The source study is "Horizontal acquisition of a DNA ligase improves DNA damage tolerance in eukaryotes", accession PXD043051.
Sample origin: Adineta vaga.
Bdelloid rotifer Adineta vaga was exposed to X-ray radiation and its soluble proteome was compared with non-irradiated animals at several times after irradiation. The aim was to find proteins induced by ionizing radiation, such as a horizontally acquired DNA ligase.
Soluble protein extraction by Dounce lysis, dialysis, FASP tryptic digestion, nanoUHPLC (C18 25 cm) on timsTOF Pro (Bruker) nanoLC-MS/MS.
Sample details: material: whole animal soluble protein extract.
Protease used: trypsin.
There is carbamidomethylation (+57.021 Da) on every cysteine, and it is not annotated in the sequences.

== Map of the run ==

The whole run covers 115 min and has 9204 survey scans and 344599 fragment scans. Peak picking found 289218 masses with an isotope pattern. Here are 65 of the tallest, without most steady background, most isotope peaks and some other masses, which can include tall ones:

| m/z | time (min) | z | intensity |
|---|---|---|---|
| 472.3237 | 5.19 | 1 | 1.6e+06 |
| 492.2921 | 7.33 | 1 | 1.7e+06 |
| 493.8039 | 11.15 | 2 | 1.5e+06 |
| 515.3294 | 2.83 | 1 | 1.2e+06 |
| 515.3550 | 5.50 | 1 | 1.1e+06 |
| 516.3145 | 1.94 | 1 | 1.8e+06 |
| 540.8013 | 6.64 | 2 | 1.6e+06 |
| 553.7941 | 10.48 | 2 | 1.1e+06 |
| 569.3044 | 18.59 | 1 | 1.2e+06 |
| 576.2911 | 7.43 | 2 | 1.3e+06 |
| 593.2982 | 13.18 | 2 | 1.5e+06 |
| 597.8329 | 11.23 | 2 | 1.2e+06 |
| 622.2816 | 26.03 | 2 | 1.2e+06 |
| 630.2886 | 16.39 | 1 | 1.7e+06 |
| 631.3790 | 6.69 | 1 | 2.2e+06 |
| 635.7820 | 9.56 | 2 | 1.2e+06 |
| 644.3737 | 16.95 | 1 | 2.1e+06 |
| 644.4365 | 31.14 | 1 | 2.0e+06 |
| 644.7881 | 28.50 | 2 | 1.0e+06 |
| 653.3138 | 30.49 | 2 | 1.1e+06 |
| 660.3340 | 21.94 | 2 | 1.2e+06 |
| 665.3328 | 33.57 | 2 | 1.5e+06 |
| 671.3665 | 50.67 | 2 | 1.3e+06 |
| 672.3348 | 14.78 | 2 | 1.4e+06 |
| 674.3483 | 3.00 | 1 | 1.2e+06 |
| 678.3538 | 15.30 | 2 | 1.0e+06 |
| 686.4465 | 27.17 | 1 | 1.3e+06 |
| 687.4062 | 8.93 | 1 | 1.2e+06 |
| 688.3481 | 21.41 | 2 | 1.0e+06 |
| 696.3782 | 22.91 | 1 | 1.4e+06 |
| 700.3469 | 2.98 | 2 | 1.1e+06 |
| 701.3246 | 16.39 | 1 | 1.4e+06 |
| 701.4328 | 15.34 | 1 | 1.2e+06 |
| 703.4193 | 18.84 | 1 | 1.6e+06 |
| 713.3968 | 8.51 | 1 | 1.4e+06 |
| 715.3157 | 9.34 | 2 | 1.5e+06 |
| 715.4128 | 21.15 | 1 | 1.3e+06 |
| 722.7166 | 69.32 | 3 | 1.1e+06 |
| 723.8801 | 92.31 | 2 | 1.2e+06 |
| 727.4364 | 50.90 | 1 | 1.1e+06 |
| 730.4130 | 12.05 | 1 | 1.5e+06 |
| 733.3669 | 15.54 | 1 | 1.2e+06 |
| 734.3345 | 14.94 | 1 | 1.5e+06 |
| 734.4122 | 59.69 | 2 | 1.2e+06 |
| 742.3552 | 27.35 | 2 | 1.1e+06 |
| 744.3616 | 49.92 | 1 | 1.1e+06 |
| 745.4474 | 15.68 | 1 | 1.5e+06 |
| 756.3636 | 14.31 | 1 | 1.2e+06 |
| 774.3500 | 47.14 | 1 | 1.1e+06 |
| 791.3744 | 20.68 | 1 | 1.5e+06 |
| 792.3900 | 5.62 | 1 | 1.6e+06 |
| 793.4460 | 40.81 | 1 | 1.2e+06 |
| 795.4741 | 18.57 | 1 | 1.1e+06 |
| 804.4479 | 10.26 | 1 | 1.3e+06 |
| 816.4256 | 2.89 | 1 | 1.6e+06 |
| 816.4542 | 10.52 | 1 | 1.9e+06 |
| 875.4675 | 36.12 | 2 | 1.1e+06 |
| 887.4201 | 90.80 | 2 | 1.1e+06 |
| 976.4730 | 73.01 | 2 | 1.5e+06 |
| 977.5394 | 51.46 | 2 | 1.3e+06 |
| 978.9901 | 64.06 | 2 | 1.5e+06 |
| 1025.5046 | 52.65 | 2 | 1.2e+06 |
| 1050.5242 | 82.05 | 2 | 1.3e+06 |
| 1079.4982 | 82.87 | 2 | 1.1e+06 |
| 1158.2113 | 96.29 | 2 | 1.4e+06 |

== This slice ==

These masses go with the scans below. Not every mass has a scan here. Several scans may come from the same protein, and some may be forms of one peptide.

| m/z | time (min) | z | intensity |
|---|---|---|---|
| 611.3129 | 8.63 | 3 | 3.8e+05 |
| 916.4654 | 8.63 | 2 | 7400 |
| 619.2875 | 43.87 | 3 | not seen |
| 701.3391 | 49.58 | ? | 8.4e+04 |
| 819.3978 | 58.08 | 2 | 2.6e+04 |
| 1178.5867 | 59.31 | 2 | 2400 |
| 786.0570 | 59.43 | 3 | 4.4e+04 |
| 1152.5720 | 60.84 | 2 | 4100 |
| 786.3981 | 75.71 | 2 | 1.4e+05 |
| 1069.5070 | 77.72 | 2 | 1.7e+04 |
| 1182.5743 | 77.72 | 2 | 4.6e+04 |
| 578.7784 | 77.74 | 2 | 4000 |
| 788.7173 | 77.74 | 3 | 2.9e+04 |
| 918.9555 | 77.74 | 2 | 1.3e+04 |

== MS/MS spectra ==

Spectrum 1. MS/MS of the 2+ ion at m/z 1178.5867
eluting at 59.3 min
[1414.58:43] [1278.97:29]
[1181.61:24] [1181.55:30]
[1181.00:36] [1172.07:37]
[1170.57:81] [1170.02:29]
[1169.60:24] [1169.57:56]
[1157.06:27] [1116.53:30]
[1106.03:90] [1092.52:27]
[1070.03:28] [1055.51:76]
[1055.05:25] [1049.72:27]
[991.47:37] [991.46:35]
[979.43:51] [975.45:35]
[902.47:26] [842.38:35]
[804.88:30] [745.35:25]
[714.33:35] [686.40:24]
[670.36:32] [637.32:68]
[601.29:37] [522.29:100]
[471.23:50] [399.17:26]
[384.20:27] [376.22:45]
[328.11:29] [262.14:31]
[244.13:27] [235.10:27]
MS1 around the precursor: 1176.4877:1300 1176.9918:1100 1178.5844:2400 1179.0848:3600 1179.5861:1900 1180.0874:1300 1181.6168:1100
What each peak is: y4 = 522.29, y18^2+ = 1055.51, y5 = 637.32, precursor-H2O^2+ = 1169.57, b8 = 979.43, b4 = 471.23, b17^2+ = 991.47, b6 = 714.33, b7 = 842.38, y2 = 262.14, y2-H2O = 244.13, b3 = 384.20, b9 = 1092.52
Putative peptide: FVHSENQHLVSQEALDFLDK
Conf.: 0.99
Could also be: none

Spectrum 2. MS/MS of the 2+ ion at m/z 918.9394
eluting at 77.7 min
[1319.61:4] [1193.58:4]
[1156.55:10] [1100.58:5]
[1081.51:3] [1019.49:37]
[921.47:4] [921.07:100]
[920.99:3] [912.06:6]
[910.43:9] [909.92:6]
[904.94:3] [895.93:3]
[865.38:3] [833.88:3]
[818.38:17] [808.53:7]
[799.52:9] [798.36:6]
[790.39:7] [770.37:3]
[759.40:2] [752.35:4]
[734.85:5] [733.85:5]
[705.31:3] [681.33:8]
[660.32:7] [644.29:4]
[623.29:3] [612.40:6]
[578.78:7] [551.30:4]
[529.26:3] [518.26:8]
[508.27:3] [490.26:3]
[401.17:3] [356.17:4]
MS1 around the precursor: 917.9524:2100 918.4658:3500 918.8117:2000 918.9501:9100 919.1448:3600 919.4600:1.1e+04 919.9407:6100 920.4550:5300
What each peak is: y8 = 1019.49, b7 = 818.38, y9 = 1156.55, precursor-NH3^2+ = 910.43, b5 = 518.26, b6 = 681.33, y9^2+ = 578.78, y6-H2O = 790.39, y10^2+ = 660.32, y12^2+ = 798.36, precursor-H2O^2+ = 909.92, y11^2+ = 733.85, y4 = 551.30, y10 = 1319.61, a5 = 490.26, y13^2+ = 833.88
Putative peptide: GLAEFYHPNQEYNVR
Conf.: 0.99
Could also be: none

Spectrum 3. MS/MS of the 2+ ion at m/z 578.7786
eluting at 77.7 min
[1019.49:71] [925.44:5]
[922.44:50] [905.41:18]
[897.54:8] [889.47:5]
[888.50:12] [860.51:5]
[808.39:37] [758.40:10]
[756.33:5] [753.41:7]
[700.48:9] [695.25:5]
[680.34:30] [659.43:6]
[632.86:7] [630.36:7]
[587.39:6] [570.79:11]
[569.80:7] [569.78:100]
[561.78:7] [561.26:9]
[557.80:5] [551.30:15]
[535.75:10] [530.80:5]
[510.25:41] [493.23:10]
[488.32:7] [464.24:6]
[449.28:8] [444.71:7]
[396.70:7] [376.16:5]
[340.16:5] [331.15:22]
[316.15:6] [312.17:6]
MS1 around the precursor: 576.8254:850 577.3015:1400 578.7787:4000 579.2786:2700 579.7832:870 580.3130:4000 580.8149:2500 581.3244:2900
What each peak is: precursor-H2O^2+ = 569.78, y8 = 1019.49, y7 = 922.44, y8^2+ = 510.25, y6 = 808.39, y5 = 680.34, b3-H2O = 331.15, y7-NH3 = 905.41, y4 = 551.30, int(PNQ) = 340.16, b6-H2O^2+ = 376.16
Putative peptide: HPNQEYNVR
Conf.: 0.99
Could also be: none

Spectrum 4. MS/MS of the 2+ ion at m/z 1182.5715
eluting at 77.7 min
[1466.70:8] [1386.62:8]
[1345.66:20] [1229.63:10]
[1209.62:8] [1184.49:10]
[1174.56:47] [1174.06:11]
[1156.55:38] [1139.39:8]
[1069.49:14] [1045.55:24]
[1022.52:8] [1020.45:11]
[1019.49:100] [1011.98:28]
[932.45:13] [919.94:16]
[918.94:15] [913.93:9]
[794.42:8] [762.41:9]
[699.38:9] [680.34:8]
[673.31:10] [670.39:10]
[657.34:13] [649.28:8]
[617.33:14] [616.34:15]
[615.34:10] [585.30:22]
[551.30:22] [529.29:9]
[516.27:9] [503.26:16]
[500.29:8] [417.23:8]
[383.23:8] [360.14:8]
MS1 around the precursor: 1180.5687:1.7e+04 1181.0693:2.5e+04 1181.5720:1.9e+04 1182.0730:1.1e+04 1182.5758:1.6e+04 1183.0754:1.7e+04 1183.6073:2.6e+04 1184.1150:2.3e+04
Compared with scan 2, this peptide measures about 527.26 Da heavier. The two peak together, so the shorter may have broken off the longer in the ion source. Recurring here: that scan's y4, y8 and y9. Shifted by that mass: that scan's b5 to 1045.55 (b9 here), b7 to 1345.66 (b11 here).
What each peak is: y8 = 1019.49, y9 = 1156.55, y16^2+ = 1011.98, b9 = 1045.55, y4 = 551.30, b11 = 1345.66, y15^2+ = 918.94, y17^2+ = 1069.49, precursor-NH3^2+ = 1174.06, y5 = 680.34
Putative peptide: LIDWGLAEFYHPNQEYNVR
Conf.: 0.99
Could also be: none

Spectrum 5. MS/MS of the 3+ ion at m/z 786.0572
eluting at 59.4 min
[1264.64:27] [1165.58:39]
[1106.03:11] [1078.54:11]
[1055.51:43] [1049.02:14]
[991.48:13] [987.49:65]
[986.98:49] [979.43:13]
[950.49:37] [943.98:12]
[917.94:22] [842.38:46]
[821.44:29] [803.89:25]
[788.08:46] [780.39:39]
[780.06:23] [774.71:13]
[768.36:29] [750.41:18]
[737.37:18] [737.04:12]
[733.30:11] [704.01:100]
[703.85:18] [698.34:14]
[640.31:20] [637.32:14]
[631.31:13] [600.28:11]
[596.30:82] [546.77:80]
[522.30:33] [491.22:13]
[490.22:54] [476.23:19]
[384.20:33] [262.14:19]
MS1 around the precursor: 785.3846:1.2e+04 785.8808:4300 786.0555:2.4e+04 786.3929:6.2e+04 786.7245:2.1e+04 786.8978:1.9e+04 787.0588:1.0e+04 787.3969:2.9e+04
The same neutral mass as scan 1, in a different charge state and at about the same time. Recurring here: scan 1's b3, b7, b8, b17^2+, y2, y4, y5 and y18^2+.
What each peak is: y18^3+ = 704.01, b10^2+ = 596.30, b9^2+ = 546.77, y17^2+ isotope = 987.49, b8^2+ = 490.22, y17^2+ = 986.98, b7 = 842.38, y18^2+ = 1055.51, y10 = 1165.58, precursor-NH3^3+ = 780.39, y8 = 950.49, y4 = 522.30, b3 = 384.20, b13^2+ = 768.36, y7 = 821.44, y11 = 1264.64, b14^2+ = 803.89, precursor-H2O^3+ = 780.06, b16^2+ = 917.94, y2 = 262.14, b12^2+ = 703.85, y6 = 750.41, y19^3+ isotope = 737.37, y5 = 637.32, b8 = 979.43, b17^2+ = 991.48, b11-NH3^2+ = 631.31, y19^3+ = 737.04, y9 = 1078.54, b5 = 600.28
Putative peptide: FVHSENQHLVSQEALDFLDK
Conf.: 0.99
Could also be: none

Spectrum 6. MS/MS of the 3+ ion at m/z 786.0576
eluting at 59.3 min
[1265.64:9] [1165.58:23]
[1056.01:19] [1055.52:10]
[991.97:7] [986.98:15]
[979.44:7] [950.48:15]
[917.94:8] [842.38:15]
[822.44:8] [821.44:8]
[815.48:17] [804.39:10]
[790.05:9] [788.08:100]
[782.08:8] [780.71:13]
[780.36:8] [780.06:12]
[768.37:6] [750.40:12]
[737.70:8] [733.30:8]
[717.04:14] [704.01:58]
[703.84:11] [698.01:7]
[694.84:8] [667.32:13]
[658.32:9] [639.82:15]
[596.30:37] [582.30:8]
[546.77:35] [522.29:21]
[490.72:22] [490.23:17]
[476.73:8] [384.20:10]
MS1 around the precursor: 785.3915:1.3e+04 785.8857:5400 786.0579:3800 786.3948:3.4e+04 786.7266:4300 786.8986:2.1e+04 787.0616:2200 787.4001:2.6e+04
Same precursor as scan 5 and at about the same time. Shared peaks include scan 5's y4, y6, y7, y8, y10, y17^2+, y18^2+ and y18^3+.
What each peak is: y18^3+ = 704.01, b10^2+ = 596.30, b9^2+ = 546.77, y10 = 1165.58, y4 = 522.29, y18^2+ isotope = 1056.01, b8^2+ = 490.23, b7 = 842.38, b11^2+ = 639.82, y17^2+ = 986.98, y8 = 950.48, precursor-H2O^3+ = 780.06, y6 = 750.40, b12^2+ = 703.84, b3 = 384.20, y18^2+ = 1055.52, y17^3+ = 658.32, b12-H2O^2+ = 694.84, b16^2+ = 917.94, y7 = 821.44, b8 = 979.44, b13^2+ = 768.37
Putative peptide: FVHSENQHLVSQEALDFLDK
Conf.: 0.99
Could also be: none

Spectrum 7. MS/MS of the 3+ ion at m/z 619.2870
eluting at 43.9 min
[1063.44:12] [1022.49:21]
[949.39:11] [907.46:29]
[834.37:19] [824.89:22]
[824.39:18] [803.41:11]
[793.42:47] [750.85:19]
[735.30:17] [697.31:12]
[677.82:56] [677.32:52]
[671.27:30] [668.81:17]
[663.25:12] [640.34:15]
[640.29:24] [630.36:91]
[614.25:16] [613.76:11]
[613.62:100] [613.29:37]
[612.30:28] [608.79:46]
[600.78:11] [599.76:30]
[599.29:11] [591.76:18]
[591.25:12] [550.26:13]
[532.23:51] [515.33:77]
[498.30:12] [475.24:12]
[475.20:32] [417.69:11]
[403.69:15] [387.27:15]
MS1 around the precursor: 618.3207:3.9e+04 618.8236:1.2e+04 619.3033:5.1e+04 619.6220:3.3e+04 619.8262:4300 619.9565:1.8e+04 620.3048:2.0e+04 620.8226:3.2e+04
What each peak is: precursor-NH3^3+ = 613.62, y5 = 630.36, y4 = 515.33, y11^2+ isotope = 677.82, y11^2+ = 677.32, b9^2+ = 532.23, y6 = 793.42, y10^2+ = 608.79, precursor-H2O^3+ = 613.29, b8^2+ = 475.20, b11^2+ = 671.27, y7 = 907.46, a5 = 612.30, b5 = 640.29, y13^2+ isotope = 824.89, y8 = 1022.49, y12^2+ = 750.85, b7 = 834.37, y13^2+ = 824.39, b12^2+ = 735.30, y11-NH3^2+ = 668.81, b10^2+ isotope = 614.25, y3 = 387.27, b6 = 697.31, b9 = 1063.44, y4-NH3 = 498.30, b7^2+ = 417.69, b10^2+ = 613.76, b8 = 949.39
Putative peptide: [-18.0106]-EPFFHGHDNYDQLVR
Conf.: 0.75
Could also be: none

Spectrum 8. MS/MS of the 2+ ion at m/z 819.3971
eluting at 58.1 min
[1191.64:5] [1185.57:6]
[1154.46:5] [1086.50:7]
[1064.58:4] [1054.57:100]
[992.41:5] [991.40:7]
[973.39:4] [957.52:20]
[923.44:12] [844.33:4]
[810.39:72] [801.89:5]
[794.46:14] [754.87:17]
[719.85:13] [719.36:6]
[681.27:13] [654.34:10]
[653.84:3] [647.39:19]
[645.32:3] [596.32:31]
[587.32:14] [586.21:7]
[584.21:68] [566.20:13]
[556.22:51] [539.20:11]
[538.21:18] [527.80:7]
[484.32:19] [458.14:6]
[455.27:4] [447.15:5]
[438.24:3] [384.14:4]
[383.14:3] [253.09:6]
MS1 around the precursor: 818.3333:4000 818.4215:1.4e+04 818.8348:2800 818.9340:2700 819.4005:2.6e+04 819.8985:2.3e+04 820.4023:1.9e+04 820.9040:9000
What each peak is: y8 = 1054.57, precursor-H2O^2+ = 810.39, b5 = 584.21, a5 = 556.22, y9^2+ = 596.32, y7 = 957.52, y5 = 647.39, y4 = 484.32, y12^2+ = 754.87, y6 = 794.46, b5-H2O = 566.20, b6 = 681.27, y8^2+ = 527.80, b8 = 991.40, int(DH) = 253.09, y11^2+ = 719.36, b9 = 1154.46, y9 = 1191.64, b4 = 447.15, b7 = 844.33, b8-H2O = 973.39, y10^2+ = 653.84, y10-NH3^2+ = 645.32
Putative peptide: EAMDHPYFYPIVR
Conf.: 0.99
Could also be: none

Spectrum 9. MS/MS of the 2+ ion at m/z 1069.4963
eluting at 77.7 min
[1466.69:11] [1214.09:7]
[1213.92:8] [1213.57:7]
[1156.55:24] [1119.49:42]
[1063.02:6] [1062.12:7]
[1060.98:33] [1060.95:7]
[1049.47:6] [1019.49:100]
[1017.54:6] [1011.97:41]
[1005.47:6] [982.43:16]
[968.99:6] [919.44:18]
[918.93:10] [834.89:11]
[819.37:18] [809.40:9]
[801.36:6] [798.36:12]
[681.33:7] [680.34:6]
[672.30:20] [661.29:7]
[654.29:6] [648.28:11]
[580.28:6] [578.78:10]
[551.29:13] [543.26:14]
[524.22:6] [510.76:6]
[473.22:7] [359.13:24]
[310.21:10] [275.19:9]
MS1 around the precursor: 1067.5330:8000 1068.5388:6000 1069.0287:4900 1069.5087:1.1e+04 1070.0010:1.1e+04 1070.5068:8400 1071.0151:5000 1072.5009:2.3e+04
Relative to scan 4, the neutral mass is about 226.15 Da lighter. The two peak together, so the shorter may have broken off the longer in the ion source. The peaks in common include that scan's y4, y5, y8, y9, y15^2+ and y16^2+. Shifted by that mass: that scan's b11 to 1119.49 (b9 here).
What each peak is: y8 = 1019.49, b9 = 1119.49, y16^2+ = 1011.97, precursor-NH3^2+ = 1060.98, y9 = 1156.55, b3 = 359.13, b6 = 672.30, b7 = 819.37, b8 = 982.43, b5 = 543.26, y4 = 551.29, y12^2+ = 798.36, y11 = 1466.69, y9^2+ = 578.78, y15^2+ = 918.93, b7-H2O = 801.36, b6-H2O = 654.29, y5 = 680.34
Putative peptide: DWGLAEFYHPNQEYNVR
Conf.: 0.99
Could also be: none

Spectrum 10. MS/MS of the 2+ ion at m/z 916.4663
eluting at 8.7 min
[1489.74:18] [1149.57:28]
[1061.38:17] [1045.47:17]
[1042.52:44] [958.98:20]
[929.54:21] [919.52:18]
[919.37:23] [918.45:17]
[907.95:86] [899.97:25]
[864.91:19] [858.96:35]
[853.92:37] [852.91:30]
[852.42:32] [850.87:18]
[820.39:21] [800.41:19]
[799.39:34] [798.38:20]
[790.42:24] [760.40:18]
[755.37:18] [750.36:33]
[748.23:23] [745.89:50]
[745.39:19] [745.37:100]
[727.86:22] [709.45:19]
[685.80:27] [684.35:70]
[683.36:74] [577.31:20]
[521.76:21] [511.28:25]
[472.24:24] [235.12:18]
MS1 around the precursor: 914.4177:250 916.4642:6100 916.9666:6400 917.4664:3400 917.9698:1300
What each peak is: y12^2+ = 745.37, precursor-NH3^2+ = 907.95, y5 = 683.36, y8 = 1042.52, y14^2+ = 858.96, b10 = 1149.57, b7 = 790.42, y8^2+ = 521.76, y6 = 798.38, b5 = 577.31, y13-H2O^2+ = 800.41, int(PH) = 235.12, y12 = 1489.74
Putative peptide: DVKPHNVMIDHENRK
Conf.: 0.90
Could also be: none

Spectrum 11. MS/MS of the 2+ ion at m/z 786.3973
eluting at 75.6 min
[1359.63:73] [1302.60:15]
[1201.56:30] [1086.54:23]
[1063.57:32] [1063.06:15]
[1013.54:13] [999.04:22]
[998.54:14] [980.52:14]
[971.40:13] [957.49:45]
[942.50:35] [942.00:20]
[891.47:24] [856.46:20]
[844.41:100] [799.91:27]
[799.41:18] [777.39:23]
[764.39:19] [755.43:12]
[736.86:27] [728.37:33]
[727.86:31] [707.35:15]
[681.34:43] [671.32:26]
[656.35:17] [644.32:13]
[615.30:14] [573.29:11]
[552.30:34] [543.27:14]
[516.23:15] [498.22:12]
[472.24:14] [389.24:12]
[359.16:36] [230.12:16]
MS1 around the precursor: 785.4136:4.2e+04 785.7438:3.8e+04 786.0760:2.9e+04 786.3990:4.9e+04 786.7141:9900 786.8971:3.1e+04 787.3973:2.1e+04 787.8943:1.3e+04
What each peak is: y6 = 844.41, y11 = 1359.63, y7 = 957.49, y5 = 681.34, y4 = 552.30, y12-H2O^2+ = 727.86, y9 = 1201.56, y12^2+ = 736.86, y11-H2O^2+ = 671.32, y8 = 1086.54, precursor-H2O^2+ = 777.39, y10 = 1302.60, b6 = 615.30, y3 = 389.24
Putative peptide: VLGTDELYEYLEK
Conf.: 0.99
Could also be: none

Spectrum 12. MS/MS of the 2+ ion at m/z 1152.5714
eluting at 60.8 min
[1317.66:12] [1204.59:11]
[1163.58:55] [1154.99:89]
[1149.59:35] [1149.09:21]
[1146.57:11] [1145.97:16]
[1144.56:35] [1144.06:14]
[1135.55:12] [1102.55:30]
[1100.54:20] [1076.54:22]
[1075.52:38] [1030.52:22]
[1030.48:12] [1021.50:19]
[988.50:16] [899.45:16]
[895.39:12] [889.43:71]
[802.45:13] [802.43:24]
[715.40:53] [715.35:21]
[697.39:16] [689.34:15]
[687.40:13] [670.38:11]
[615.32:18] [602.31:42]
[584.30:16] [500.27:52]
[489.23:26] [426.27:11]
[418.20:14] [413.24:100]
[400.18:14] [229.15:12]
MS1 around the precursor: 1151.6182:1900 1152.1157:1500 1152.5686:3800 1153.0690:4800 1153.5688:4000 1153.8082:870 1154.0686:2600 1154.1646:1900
What each peak is: y4 = 413.24, y9 = 889.43, b7 = 715.40, y5 = 500.27, b6 = 602.31, y11 = 1075.52, precursor-NH3^2+ isotope = 1144.56, b5 = 489.23, b8 = 802.43, b10 = 1030.52, y7 = 715.35, b7-H2O = 697.39, b6-H2O = 584.30, b9-NH3 = 899.45, y10 = 988.50, precursor-NH3^2+ = 1144.06, b4 = 418.20, b4-H2O = 400.18, a7 = 687.40, y2 = 229.15, y12 = 1146.57, int(QALL) = 426.27
Putative peptide: TTSQALLSNNAGASVSSTNSPSPL
Conf.: 0.99
Could also be: none

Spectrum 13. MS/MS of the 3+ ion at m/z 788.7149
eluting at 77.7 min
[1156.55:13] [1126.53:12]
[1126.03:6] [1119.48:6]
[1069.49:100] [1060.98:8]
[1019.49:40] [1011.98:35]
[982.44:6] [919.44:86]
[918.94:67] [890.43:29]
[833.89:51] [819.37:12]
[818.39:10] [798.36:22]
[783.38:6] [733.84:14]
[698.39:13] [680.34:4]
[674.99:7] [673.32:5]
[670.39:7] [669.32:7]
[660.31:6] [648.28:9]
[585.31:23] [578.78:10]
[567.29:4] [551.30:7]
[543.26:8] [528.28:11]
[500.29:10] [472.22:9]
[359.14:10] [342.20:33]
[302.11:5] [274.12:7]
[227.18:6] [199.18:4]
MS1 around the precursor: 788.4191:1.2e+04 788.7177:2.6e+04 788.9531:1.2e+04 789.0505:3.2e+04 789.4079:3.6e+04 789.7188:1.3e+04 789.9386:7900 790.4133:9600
Same neutral mass as scan 4, at another charge and at about the same time. Shared peaks include scan 4's y4, y5, y8, y9, y15^2+, y16^2+ and y17^2+.
What each peak is: y17^2+ = 1069.49, y15^2+ isotope = 919.44, y15^2+ = 918.94, y13^2+ = 833.89, y8 = 1019.49, y16^2+ = 1011.98, b3 = 342.20, y14^2+ = 890.43, b5 = 585.31, y12^2+ = 798.36, y11^2+ = 733.84, y9 = 1156.55, b6 = 698.39, y18^2+ isotope = 1126.53, b4 = 528.28, a4 = 500.29, int(DWG) = 359.14, y9^2+ = 578.78, int(IDWG) = 472.22, y17-NH3^2+ = 1060.98, int(DW-CO) = 274.12, a6 = 670.39, y16^3+ = 674.99, y4 = 551.30, y18^2+ = 1126.03, y10^2+ = 660.31, b2 = 227.18, int(DW) = 302.11, y5 = 680.34, b5-H2O = 567.29, a2 = 199.18
Putative peptide: LIDWGLAEFYHPNQEYNVR
Conf.: 0.99
Could also be: none

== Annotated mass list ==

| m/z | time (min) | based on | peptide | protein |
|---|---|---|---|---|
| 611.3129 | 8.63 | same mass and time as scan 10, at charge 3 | DVKPHNVMIDHENRK | non-specific serine/threonine protein kinase (A0A814I5R6) |
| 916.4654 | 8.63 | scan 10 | DVKPHNVMIDHENRK | non-specific serine/threonine protein kinase (A0A814I5R6) |
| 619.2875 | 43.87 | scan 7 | [-18.0106]-EPFFHGHDNYDQLVR (uncertain) | non-specific serine/threonine protein kinase (A0A814I5R6), if the peptide is right |
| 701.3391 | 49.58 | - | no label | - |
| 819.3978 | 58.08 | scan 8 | EAMDHPYFYPIVR | non-specific serine/threonine protein kinase (A0A814I5R6) |
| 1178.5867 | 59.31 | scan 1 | FVHSENQHLVSQEALDFLDK | non-specific serine/threonine protein kinase (A0A814I5R6) |
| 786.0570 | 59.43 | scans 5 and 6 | FVHSENQHLVSQEALDFLDK | non-specific serine/threonine protein kinase (A0A814I5R6) |
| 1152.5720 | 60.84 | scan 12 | TTSQALLSNNAGASVSSTNSPSPL | non-specific serine/threonine protein kinase (A0A814I5R6) |
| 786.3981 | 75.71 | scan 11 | VLGTDELYEYLEK | non-specific serine/threonine protein kinase (A0A814I5R6) |
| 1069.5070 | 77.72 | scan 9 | DWGLAEFYHPNQEYNVR | non-specific serine/threonine protein kinase (A0A814I5R6) |
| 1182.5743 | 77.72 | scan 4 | LIDWGLAEFYHPNQEYNVR | non-specific serine/threonine protein kinase (A0A814I5R6) |
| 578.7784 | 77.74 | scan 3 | HPNQEYNVR | non-specific serine/threonine protein kinase (A0A814I5R6) |
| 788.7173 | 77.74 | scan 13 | LIDWGLAEFYHPNQEYNVR | non-specific serine/threonine protein kinase (A0A814I5R6) |
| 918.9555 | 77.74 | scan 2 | GLAEFYHPNQEYNVR | non-specific serine/threonine protein kinase (A0A814I5R6) |

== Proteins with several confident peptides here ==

- Scans 1, 2, 3, 4, 5, 6, 8, 9, 10, 11, 12 and 13: 9 peptides of non-specific serine/threonine protein kinase (EDS130_LOCUS15796, A0A814I5R6, Adineta ricciae). These scans cover residues 218-232, 235-253, 310-322, 346-365, 379-391 and 396-419 of its 430 residues. Scan 7 may belong here too.